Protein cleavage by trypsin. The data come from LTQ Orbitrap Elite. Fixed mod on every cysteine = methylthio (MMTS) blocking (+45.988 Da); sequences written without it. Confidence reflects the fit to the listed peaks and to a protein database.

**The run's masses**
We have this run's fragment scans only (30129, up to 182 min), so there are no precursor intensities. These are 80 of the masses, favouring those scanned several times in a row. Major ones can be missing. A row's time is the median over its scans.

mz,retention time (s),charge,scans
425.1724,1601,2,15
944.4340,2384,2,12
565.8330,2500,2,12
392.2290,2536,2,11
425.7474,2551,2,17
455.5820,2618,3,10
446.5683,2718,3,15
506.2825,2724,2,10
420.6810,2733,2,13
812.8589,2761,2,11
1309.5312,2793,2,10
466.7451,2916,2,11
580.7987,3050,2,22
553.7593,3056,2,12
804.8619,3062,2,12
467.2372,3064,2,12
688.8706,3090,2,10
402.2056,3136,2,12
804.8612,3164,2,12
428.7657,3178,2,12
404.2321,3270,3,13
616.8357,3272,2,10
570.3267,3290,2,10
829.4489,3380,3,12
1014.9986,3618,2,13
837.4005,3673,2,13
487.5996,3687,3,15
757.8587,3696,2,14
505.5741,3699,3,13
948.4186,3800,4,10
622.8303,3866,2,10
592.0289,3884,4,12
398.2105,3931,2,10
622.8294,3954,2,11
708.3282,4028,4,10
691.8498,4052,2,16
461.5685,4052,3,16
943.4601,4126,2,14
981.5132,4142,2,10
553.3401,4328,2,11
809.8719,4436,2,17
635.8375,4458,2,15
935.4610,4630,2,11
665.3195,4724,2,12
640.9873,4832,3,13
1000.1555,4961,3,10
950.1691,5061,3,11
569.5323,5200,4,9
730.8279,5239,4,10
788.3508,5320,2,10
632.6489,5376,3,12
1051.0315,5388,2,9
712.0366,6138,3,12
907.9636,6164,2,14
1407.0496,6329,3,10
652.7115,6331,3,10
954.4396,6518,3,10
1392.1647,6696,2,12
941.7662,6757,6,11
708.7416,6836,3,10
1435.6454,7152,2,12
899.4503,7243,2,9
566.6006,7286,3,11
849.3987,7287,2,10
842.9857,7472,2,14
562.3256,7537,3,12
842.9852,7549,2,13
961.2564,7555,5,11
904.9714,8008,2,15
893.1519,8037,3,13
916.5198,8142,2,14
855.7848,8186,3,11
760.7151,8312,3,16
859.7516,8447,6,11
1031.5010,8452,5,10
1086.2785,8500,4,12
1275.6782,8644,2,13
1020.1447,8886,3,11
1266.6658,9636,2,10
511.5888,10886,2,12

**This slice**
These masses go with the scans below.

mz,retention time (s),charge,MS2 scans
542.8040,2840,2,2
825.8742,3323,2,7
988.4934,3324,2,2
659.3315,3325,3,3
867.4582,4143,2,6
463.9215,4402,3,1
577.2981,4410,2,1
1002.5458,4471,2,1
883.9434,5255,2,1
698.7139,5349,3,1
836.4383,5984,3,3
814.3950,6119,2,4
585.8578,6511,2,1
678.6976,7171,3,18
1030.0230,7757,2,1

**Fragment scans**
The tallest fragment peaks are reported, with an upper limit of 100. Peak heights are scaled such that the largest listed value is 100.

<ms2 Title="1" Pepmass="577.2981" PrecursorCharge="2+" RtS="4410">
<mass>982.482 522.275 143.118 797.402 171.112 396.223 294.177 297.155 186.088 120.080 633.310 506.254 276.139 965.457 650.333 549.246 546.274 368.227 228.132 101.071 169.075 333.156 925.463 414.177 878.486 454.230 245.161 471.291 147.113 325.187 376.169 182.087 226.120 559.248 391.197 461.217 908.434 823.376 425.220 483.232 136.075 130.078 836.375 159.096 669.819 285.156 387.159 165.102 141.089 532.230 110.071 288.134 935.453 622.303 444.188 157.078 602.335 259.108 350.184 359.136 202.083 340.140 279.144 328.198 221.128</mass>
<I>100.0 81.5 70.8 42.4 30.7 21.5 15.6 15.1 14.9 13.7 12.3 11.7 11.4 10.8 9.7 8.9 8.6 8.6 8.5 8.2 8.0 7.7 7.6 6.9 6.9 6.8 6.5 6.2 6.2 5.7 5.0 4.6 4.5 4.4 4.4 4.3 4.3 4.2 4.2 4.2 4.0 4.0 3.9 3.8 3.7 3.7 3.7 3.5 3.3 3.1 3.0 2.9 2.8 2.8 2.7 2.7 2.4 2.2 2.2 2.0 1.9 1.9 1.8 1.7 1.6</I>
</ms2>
Matched peaks:
y1	147.113
y2	294.177
y3	425.220
y4	522.275
y5	650.333
y6	797.402
y7	925.463
y8	982.482
b2	171.112
b3	228.132
y5-NH3	633.310
y7-NH3	908.434
y8-NH3	965.457
y8-NH3²⁺	483.232
a2	143.118
int. GQ	186.088
int. QP	226.120
int. VGQ	285.156
int. GQF	333.156
int. PMF	376.169
int. GQFQ	461.217
Imm-Q	101.071
Imm-F	120.080
First choice: AVGQFQPMFK with an M+1 precursor
Assignment confidence: very strong, 99%

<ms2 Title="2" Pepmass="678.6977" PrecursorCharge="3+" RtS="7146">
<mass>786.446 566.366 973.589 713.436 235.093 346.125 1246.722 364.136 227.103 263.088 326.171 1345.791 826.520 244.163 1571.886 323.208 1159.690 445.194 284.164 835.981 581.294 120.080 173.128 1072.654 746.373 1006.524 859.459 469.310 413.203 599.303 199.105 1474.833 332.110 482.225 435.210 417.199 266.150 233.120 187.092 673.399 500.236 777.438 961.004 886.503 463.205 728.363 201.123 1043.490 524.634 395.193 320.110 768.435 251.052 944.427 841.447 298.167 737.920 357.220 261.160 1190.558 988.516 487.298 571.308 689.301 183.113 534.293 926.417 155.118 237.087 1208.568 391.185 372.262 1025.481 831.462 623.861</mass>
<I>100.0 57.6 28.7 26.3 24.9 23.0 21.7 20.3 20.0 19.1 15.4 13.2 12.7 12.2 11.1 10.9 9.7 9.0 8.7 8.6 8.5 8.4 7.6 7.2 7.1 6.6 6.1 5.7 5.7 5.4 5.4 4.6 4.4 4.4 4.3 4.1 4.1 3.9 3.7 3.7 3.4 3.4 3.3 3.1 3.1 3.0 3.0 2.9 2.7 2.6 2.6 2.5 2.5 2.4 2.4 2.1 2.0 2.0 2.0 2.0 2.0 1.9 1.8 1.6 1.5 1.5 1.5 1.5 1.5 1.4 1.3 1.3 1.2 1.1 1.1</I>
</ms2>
Matched peaks: none made
First choice: not identified

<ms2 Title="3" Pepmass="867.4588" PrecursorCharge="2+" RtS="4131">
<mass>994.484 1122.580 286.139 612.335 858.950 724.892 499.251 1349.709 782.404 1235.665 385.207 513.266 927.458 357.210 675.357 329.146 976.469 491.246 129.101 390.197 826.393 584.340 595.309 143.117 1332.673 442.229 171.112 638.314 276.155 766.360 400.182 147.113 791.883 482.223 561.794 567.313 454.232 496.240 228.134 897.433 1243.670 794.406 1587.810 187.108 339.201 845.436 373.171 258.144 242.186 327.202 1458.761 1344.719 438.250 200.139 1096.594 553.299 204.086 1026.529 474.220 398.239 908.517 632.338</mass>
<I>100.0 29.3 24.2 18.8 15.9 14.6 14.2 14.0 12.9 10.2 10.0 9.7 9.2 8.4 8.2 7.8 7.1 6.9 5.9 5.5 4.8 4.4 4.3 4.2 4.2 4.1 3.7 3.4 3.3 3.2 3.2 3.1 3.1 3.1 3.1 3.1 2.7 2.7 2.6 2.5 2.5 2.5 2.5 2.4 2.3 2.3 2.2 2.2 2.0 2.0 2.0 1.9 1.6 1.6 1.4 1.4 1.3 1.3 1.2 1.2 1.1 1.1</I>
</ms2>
Matched peaks:
y1	147.113
y2	276.155
y3	390.197
y4	491.246
y5	638.314
y7	826.393
y8	897.433
y9	994.484
y10	1122.580
y10²⁺	561.794
y11	1235.665
y12	1349.709
y12²⁺	675.357
y13²⁺	724.892
y14²⁺	782.404
b2	171.112
b3	286.139
b4	385.207
b5	499.251
b6	612.335
b9	908.517
b11	1096.594
b12	1243.670
b13	1344.719
b14	1458.761
b15	1587.810
b15²⁺	794.406
y1-H2O	129.101
y3-NH3	373.171
y4-NH3	474.220
y9-H2O	976.469
y12-NH3	1332.673
b5-NH3	482.223
b6-NH3	595.309
a2	143.117
a3	258.144
a4	357.210
a6	584.340
prec-NH3²⁺	858.950
int. NL-CO	200.139
int. NL	228.134
int. LK	242.186
int. VNL	327.202
int. DVN	329.146
int. DVNL	442.229
First choice: AVDVNLKPASTFTNEK
Assignment confidence: very strong, 99%

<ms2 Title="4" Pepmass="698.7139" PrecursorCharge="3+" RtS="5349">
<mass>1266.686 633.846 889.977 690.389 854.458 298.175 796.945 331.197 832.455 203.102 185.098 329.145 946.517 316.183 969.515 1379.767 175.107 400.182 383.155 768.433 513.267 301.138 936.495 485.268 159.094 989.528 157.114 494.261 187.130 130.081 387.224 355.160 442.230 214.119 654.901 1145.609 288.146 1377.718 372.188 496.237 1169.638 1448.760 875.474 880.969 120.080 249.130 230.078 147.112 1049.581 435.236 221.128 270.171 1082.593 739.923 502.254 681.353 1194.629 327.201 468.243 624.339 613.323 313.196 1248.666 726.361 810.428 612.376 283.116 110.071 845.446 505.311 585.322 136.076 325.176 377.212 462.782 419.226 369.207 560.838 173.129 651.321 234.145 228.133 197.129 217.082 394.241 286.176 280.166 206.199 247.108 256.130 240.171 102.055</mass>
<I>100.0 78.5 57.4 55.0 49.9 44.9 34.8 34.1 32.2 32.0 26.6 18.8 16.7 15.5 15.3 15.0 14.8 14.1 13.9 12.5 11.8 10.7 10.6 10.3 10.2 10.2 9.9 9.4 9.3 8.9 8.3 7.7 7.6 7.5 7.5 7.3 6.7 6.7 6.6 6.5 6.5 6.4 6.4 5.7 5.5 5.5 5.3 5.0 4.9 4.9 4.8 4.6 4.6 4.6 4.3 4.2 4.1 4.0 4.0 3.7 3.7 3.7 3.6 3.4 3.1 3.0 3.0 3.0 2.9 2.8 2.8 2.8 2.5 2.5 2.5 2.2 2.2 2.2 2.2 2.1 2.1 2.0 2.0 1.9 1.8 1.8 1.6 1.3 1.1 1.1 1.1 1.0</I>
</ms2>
Matched peaks:
y1	147.112
y2	234.145
y3	331.197
y4	494.261
y7	832.455
y8	969.515
y9	1082.593
y10	1169.638
y10²⁺	585.322
y11	1266.686
y11²⁺	633.846
y12	1379.767
y12²⁺	690.389
y13²⁺	739.923
y14²⁺	768.433
y15²⁺	796.945
y16²⁺	854.458
y17²⁺	889.977
y18²⁺	946.517
b2	203.102
b3	316.183
b4	387.224
b5	502.254
y11-H2O	1248.666
y16-H2O²⁺	845.446
y17-H2O²⁺	880.969
b3-H2O	298.175
a2	175.107
int. GGV	214.119
int. DGG	230.078
int. TIA	286.176
int. GGVL	327.201
int. DGGV	329.145
int. PSIH	435.236
Imm-H	110.071
Imm-Y	136.076
First choice: TTIADGGVLPSIHPQLYPSK
Assignment confidence: very strong, 99%

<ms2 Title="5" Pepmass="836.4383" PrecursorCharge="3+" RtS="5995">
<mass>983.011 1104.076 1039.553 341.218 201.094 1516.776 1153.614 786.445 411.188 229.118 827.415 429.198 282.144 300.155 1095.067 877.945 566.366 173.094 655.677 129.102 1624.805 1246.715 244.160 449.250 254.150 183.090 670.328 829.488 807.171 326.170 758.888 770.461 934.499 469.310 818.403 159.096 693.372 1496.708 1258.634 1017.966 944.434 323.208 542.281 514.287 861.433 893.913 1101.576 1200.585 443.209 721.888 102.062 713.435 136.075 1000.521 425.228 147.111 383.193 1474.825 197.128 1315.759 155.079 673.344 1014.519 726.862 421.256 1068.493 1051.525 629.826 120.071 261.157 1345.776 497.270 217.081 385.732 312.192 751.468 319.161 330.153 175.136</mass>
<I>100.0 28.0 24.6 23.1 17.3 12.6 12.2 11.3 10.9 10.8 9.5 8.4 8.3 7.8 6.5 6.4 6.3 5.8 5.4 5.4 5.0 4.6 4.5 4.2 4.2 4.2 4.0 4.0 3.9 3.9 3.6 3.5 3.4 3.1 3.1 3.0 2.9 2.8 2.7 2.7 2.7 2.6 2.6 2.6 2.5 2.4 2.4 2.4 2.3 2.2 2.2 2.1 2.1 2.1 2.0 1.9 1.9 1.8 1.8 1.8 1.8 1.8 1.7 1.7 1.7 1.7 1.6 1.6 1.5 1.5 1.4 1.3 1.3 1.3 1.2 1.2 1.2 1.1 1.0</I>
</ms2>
Matched peaks:
y1	147.111
y3	341.218
y4	469.310
y7	770.461
y7²⁺	385.732
y9	1014.519
y13	1516.776
y13²⁺	758.888
y14²⁺	827.415
y15²⁺	877.945
y16²⁺	934.499
y17²⁺	983.011
y18²⁺	1039.553
y19²⁺	1104.076
y20²⁺	1153.614
b3	300.155
b4	429.198
b5	542.281
y1-H2O	129.102
y3-H2O	323.208
y14-H2O²⁺	818.403
y19-H2O²⁺	1095.067
b3-H2O	282.144
b4-H2O	411.188
a2	173.094
a5	514.287
int. VE	229.118
int. PLT	312.192
int. PLTH	449.250
Imm-Y	136.075
First choice: EAVELPLTHPEIYEDMGIKPPK with an M+1 precursor
Assignment confidence: very strong, 99%

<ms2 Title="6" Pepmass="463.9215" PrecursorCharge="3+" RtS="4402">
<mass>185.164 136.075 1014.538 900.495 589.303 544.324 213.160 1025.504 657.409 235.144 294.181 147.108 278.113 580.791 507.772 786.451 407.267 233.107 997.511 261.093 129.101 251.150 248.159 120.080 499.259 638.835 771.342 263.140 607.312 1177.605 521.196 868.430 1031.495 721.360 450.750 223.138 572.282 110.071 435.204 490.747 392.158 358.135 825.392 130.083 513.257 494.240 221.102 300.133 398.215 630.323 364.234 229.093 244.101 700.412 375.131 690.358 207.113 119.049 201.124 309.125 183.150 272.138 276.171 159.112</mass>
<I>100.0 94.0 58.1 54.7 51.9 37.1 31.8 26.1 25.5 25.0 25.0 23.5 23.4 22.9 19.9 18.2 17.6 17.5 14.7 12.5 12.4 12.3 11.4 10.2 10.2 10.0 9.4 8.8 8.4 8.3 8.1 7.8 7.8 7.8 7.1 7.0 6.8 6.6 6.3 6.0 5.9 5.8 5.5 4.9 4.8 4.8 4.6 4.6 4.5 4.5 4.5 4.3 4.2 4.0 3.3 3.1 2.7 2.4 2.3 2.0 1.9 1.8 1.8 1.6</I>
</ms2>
Matched peaks:
y2	294.181
y3	407.267
y4	544.324
y5	657.409
y6	786.451
y7	900.495
y7²⁺	450.750
y8	1014.538
y8²⁺	507.772
y9	1177.605
y9²⁺	589.303
y10²⁺	638.835
b2	213.160
y1-H2O	129.101
y2-H2O	276.171
y8-NH3	997.511
y8-NH3²⁺	499.259
y9-NH3²⁺	580.791
y10-NH3²⁺	630.323
a2	185.164
int. NN	229.093
int. VY-CO	235.144
int. IH	251.150
int. VY	263.140
int. YN	278.113
int. NNE	358.135
int. IHL	364.234
int. YNN	392.158
int. NEIH	494.240
int. YNNE	521.196
Imm-H	110.071
Imm-F	120.080
Imm-Y	136.075
First choice: IVYNNEIHLFK
Assignment confidence: very strong, 99%

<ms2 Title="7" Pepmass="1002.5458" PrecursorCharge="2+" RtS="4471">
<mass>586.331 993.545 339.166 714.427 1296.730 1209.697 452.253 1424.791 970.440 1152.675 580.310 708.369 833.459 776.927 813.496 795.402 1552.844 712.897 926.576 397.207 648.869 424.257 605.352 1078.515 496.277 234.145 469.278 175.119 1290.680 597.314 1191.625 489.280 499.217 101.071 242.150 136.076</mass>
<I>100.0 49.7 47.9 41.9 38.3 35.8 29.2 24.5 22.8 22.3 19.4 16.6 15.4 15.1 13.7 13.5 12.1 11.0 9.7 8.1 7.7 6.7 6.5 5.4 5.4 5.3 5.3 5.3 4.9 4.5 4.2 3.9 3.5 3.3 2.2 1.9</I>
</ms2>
Matched peaks:
y13	1296.730
y13²⁺	648.869
y14	1424.791
y14²⁺	712.897
y15	1552.844
y15²⁺	776.927
b3	339.166
b4	452.253
b5	580.310
b6	708.369
a4	424.257
prec-H2O²⁺	993.545
int. QL	242.150
int. VQLQ	469.278
Imm-Q	101.071
First choice: Q[Ammonia-loss]VQLQQPGAELVRPGSSVK
Assignment confidence: very weak, 20%
Also possible: QVQ[Ammonia-loss]LQQPGAELVRPGSSVK, very weak, 20%

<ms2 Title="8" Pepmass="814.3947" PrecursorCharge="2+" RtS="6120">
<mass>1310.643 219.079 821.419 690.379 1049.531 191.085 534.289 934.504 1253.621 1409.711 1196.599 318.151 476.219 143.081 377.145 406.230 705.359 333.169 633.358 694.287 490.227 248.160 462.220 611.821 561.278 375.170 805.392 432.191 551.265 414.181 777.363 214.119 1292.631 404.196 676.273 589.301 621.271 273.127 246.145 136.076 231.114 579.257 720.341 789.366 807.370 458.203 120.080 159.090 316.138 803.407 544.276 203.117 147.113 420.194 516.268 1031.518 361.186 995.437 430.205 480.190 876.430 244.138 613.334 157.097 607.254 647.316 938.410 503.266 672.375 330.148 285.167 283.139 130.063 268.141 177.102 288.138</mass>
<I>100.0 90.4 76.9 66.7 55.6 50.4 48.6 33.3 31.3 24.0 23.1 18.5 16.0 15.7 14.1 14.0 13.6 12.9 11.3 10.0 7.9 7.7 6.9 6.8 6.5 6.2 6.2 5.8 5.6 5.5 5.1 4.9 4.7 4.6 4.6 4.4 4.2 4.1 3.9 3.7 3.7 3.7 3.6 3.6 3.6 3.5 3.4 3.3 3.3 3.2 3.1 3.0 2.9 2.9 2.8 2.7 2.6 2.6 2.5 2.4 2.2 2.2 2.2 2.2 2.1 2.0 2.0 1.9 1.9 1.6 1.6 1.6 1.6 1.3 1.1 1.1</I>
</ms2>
Matched peaks:
y1	147.113
y2	248.160
y4	406.230
y6	534.289
y7	633.358
y8	690.379
y9	821.419
y10	934.504
y11	1049.531
y12	1196.599
y13	1253.621
y14	1310.643
y15	1409.711
y15²⁺	705.359
b2	219.079
b3	318.151
b4	375.170
b5	432.191
b6	579.257
b7	694.287
b8	807.370
b9	938.410
b10	995.437
y8-H2O	672.375
y9-H2O	803.407
y11-H2O	1031.518
y14-H2O	1292.631
y14-NH3²⁺	647.316
b5-H2O	414.181
b7-H2O	676.273
b8-H2O	789.366
a2	191.085
a5	404.196
a6	551.265
prec-H2O²⁺	805.392
int. VG	157.097
int. VGG	214.119
int. MV	231.114
int. MVG	288.138
int. VGGF	361.186
int. GGFD	377.145
Imm-F	120.080
First choice: SMVGGFDIMGVGASATK
Assignment confidence: very strong, 99%

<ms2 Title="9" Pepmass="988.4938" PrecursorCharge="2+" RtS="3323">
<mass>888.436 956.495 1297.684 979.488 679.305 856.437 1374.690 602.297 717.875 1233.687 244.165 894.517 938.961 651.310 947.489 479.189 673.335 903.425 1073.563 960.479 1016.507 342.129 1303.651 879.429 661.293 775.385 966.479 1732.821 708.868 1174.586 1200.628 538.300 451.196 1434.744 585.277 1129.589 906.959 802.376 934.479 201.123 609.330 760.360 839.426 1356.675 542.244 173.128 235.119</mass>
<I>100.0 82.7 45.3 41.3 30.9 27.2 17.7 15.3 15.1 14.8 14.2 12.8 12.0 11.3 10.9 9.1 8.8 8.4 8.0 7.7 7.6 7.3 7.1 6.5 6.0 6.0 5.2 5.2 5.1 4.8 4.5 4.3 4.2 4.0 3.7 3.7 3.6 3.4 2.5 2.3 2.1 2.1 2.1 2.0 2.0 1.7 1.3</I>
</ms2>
Matched peaks:
y2	244.165
y5	602.297
y6	673.335
y7	802.376
y8	903.425
y9	1016.507
y10	1129.589
y11	1200.628
y12	1297.684
y13	1434.744
y13²⁺	717.875
y14²⁺	775.385
y16²⁺	888.436
y17²⁺	938.961
b2	201.123
b5	542.244
b6	679.305
b9	960.479
b10	1073.563
b12	1303.651
b13	1374.690
b16	1732.821
y5-CH4SO	538.300
y8-CH4SO	839.426
y12-CH4SO	1233.687
y13-H2O²⁺	708.868
y16-CH4SO²⁺	856.437
y16-H2O²⁺	879.429
y17-CH4SO²⁺	906.959
b6-H2O	661.293
b13-H2O	1356.675
a2	173.128
a6	651.310
prec-CH4SO²⁺	956.495
prec-H2O²⁺	979.488
int. HP	235.119
int. PED	342.129
int. PEDH	479.189
First choice: VTPEDHPALLTEAPM[Oxidation]NPK
Assignment confidence: moderate, 80%
Also possible: VTPEDHPALLTEAP[Oxidation]MNPK, very weak, 10%; ISPEDHPALLTEAPM[Oxidation]NPK, very weak, 5%

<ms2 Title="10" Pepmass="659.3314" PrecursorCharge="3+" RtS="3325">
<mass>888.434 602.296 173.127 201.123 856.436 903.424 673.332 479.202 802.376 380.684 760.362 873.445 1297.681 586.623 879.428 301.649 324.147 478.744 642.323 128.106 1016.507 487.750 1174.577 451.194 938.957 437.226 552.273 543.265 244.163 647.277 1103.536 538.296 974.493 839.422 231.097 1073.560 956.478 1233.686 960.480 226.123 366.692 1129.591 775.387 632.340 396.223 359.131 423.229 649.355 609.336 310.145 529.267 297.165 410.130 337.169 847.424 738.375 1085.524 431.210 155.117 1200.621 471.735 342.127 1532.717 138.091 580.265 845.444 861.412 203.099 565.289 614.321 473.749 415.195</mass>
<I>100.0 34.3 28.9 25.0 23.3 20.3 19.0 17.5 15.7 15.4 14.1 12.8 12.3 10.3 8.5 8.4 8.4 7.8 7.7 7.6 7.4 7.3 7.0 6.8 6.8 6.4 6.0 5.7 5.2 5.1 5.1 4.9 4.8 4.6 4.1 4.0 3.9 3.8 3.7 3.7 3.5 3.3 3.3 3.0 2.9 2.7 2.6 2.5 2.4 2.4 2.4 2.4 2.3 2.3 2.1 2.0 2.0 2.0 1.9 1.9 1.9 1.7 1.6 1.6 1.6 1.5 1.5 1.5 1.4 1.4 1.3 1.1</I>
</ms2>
Matched peaks:
y2	244.163
y5	602.296
y5²⁺	301.649
y6	673.332
y6²⁺	337.169
y7	802.376
y8	903.424
y9	1016.507
y10	1129.591
y11	1200.621
y12	1297.681
y14²⁺	775.387
y16²⁺	888.434
y17²⁺	938.957
b2	201.123
b9	960.480
b10	1073.560
y5-CH4SO	538.296
y6-CH4SO	609.336
y7-CH4SO	738.375
y8-CH4SO	839.422
y12-CH4SO	1233.686
y16-CH4SO²⁺	856.436
y16-H2O²⁺	879.428
b8-H2O²⁺	415.195
b9-H2O²⁺	471.735
a2	173.127
int. TE	231.097
int. PED	342.127
int. PEDHPA	647.277
First choice: VTPEDHPALLTEAPM[Oxidation]NPK
Assignment confidence: strong, 85%
Also possible: ISPEDHPALLTEAPM[Oxidation]NPK, very weak, 10%

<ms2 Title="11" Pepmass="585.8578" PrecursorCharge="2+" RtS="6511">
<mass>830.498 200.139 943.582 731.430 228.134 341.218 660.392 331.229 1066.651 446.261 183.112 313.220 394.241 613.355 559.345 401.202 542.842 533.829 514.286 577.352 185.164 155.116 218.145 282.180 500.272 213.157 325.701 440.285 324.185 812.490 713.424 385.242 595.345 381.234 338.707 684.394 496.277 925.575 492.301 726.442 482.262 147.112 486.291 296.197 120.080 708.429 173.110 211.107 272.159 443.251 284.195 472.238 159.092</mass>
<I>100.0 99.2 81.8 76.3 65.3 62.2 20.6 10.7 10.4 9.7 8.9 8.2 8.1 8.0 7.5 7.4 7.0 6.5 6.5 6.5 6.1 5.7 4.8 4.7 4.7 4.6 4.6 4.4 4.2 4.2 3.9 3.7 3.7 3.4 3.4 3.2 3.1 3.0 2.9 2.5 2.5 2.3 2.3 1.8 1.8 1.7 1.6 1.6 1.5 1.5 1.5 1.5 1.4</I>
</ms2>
Matched peaks:
y1	147.112
y4	446.261
y5	559.345
y6	660.392
y7	731.430
y8	830.498
y9	943.582
b2	228.134
b3	341.218
b4	440.285
y7-H2O	713.424
y8-H2O	812.490
y9-H2O	925.575
b2-NH3	211.107
b6-NH3	595.345
b7-NH3	708.429
a2	200.139
a3	313.220
int. VAT	272.159
int. LVA	284.195
int. LVAT	385.242
int. ATLD	401.202
int. TLDL	443.251
First choice: NLLVATLDLAK
Assignment confidence: very strong, 99%

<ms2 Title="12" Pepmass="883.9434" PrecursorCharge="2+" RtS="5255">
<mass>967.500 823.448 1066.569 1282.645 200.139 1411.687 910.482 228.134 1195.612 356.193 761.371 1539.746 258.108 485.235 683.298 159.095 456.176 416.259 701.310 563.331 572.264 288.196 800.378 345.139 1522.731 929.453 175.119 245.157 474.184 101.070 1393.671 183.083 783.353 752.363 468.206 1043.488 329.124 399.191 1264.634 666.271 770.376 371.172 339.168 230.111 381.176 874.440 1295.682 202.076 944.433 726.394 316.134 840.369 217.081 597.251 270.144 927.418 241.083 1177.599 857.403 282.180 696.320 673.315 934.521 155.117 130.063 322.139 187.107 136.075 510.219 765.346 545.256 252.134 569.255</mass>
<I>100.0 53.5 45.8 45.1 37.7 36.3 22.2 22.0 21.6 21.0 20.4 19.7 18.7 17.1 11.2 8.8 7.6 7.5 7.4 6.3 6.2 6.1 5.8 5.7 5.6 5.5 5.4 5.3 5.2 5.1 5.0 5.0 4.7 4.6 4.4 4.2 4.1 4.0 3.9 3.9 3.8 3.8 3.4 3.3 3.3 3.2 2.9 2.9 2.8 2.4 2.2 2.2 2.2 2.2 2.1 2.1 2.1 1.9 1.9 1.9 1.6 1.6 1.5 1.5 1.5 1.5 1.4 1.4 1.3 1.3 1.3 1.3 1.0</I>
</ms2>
Matched peaks:
y1	175.119
y3	416.259
y4	563.331
y5	726.394
y6	823.448
y7	910.482
y8	967.500
y9	1066.569
y10	1195.612
y11	1282.645
y12	1411.687
y13	1539.746
y13²⁺	770.376
b2	228.134
b3	356.193
b4	485.235
b5	572.264
b6	701.310
b7	800.378
b8	857.403
b9	944.433
y10-H2O	1177.599
y11-H2O	1264.634
y12-H2O	1393.671
y13-NH3	1522.731
y13-H2O²⁺	761.371
b3-NH3	339.168
b4-NH3	468.206
b6-H2O	683.298
b7-NH3	783.353
b8-NH3	840.369
a2	200.139
a6	673.315
int. ES	217.081
int. QE	258.108
int. QES	345.139
int. QESE	474.184
Imm-Q	101.070
Imm-Y	136.075
First choice: NIQESEVGSPYFQLR
Assignment confidence: very strong, 99%

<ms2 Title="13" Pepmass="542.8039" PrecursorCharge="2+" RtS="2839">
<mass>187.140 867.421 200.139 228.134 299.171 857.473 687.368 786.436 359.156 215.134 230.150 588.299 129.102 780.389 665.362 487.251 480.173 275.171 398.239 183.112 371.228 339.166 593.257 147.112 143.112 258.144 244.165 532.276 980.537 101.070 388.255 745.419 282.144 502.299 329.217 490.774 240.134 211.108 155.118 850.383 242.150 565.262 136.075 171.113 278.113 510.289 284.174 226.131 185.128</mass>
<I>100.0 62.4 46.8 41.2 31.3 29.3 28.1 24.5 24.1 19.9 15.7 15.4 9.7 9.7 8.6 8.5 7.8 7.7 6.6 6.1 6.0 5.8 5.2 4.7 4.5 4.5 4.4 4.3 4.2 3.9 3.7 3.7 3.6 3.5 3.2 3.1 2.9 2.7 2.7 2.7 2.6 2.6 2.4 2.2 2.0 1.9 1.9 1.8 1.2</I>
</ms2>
Matched peaks:
y4	359.156
y5	487.251
y6	588.299
y7	687.368
y8	786.436
y9	857.473
b2	228.134
b3	299.171
b4	398.239
b2-NH3	211.108
b3-NH3	282.144
a2	200.139
int. AV	171.113
int. LA	185.128
int. TK	230.150
int. VTK	329.217
int. AVVT	371.228
First choice: NLAVVTKPGAD
Assignment confidence: very strong, 99%

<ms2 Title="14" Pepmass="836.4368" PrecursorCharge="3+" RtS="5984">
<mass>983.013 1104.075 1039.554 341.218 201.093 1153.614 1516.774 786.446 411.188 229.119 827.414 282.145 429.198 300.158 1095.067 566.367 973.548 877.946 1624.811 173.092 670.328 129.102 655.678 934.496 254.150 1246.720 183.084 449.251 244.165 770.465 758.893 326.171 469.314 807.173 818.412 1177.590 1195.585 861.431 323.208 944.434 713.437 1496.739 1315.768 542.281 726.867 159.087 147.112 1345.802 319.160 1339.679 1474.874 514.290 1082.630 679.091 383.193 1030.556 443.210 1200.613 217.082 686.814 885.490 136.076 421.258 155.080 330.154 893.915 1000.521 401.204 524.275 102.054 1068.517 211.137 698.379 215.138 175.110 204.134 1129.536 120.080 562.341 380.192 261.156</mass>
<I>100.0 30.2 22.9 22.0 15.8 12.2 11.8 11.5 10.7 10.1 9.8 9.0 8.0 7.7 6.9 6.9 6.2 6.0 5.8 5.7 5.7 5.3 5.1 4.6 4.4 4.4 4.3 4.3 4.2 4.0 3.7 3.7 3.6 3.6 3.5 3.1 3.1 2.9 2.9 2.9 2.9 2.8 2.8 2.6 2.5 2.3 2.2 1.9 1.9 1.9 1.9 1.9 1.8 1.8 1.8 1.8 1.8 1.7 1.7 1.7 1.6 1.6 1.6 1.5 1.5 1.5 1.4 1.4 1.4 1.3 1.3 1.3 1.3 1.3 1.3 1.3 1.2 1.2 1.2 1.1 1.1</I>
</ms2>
Matched peaks:
y1	147.112
y2	244.165
y3	341.218
y4	469.314
y7	770.465
y8	885.490
y10	1177.590
y13	1516.774
y13²⁺	758.893
y14²⁺	827.414
y15²⁺	877.946
y16²⁺	934.496
y17²⁺	983.013
y18²⁺	1039.554
y19²⁺	1104.075
y20²⁺	1153.614
b3	300.158
b4	429.198
b5	542.281
y1-H2O	129.102
y3-H2O	323.208
y14-H2O²⁺	818.412
y18-H2O²⁺	1030.556
y19-H2O²⁺	1095.067
b3-H2O	282.145
b4-H2O	411.188
b5-H2O	524.275
a1	102.054
a2	173.092
a4	401.204
a5	514.290
int. LT	215.138
int. VE	229.119
int. PLTH	449.251
Imm-Y	136.076
First choice: EAVELPLTHPEIYEDMGIKPPK with an M+1 precursor
Assignment confidence: very strong, 99%

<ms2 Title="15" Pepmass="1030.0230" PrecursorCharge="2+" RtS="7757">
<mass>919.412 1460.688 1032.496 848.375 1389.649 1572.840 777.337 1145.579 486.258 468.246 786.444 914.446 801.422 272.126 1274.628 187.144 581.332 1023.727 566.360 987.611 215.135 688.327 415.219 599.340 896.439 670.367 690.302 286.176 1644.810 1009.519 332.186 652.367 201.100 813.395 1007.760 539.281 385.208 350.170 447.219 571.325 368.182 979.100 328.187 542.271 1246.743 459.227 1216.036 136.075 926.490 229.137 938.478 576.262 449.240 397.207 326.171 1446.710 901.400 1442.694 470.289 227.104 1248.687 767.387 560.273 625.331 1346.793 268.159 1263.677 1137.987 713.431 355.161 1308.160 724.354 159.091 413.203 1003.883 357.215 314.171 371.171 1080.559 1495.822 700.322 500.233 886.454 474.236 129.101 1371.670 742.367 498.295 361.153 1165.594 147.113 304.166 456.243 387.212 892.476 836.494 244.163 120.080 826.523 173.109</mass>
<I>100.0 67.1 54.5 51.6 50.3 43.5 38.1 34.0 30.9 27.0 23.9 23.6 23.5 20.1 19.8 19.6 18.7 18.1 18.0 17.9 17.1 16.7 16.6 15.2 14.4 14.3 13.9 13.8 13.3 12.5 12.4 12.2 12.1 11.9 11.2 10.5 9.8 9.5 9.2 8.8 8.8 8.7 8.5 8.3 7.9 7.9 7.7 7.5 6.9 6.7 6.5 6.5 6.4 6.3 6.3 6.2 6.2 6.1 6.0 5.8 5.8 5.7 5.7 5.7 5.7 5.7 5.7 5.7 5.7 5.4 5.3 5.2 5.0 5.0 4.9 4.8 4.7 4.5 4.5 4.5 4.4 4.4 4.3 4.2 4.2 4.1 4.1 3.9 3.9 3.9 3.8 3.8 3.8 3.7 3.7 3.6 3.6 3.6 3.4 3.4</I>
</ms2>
Matched peaks:
y1	147.113
y4	447.219
y5	576.262
y6	690.302
y7	777.337
y8	848.375
y9	919.412
y10	1032.496
y11	1145.579
y12	1274.628
y13	1389.649
y14	1460.688
y16	1644.810
b3	286.176
b4	415.219
b5	486.258
b6	599.340
b9	914.446
y1-H2O	129.101
y9-H2O	901.400
b4-H2O	397.207
b5-H2O	468.246
b6-H2O	581.332
b7-H2O	652.367
b8-H2O	767.387
b9-H2O	896.439
b10-H2O	1009.519
a2	187.144
a9	886.454
int. AEA	272.126
int. IAE	314.171
int. IAEA	385.208
First choice: TIAEALADELIAASNEDGQK
Assignment confidence: strong, 90%

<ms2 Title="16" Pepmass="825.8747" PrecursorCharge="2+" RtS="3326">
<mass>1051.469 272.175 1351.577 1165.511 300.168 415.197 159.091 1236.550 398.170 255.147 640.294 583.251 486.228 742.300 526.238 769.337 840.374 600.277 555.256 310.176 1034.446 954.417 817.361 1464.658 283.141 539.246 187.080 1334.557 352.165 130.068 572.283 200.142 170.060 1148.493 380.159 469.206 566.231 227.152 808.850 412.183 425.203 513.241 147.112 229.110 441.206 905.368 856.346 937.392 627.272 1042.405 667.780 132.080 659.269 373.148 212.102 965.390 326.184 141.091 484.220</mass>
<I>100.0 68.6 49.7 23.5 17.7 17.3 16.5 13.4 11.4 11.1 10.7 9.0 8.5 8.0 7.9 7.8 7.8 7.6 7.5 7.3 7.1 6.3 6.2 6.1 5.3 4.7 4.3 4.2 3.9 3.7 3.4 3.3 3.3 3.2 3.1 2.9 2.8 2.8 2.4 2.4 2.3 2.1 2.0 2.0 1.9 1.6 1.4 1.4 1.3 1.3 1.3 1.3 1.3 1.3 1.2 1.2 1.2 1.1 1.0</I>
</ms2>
Matched peaks:
y1	147.112
y2	310.176
y3	425.203
y4	539.246
y5	640.294
y6	769.337
y7	840.374
y8	954.417
y9	1051.469
y9²⁺	526.238
y10	1165.511
y11	1236.550
y12	1351.577
y13	1464.658
b2	300.168
b3	415.197
b5	600.277
y8-NH3	937.392
y9-NH3	1034.446
y10-NH3	1148.493
y12-NH3	1334.557
y12-NH3²⁺	667.780
a2	272.175
a5	572.283
prec-NH3²⁺	817.361
int. NP	212.102
int. ANP	283.141
int. DANP	398.170
int. PNAE	412.183
int. PNAETN	627.272
Imm-W	159.091
First choice: WIDANPNAETNDYK
Assignment confidence: very strong, 99%

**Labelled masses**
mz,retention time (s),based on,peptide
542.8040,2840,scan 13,NLAVVTKPGAD
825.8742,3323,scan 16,WIDANPNAETNDYK
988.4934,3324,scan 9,VTPEDHPALLTEAPM[Oxidation]NPK (site uncertain)
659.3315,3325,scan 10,VTPEDHPALLTEAPM[Oxidation]NPK
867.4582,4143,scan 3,AVDVNLKPASTFTNEK
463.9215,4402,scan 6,IVYNNEIHLFK
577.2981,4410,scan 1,AVGQFQPMFK with an M+1 precursor
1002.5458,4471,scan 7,Q[Ammonia-loss]VQLQQPGAELVRPGSSVK (only a guess)
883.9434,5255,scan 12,NIQESEVGSPYFQLR
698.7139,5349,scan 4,TTIADGGVLPSIHPQLYPSK
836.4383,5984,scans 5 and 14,EAVELPLTHPEIYEDMGIKPPK with an M+1 precursor
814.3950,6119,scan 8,SMVGGFDIMGVGASATK
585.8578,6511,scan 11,NLLVATLDLAK
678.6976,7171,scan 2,no label
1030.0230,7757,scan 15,TIAEALADELIAASNEDGQK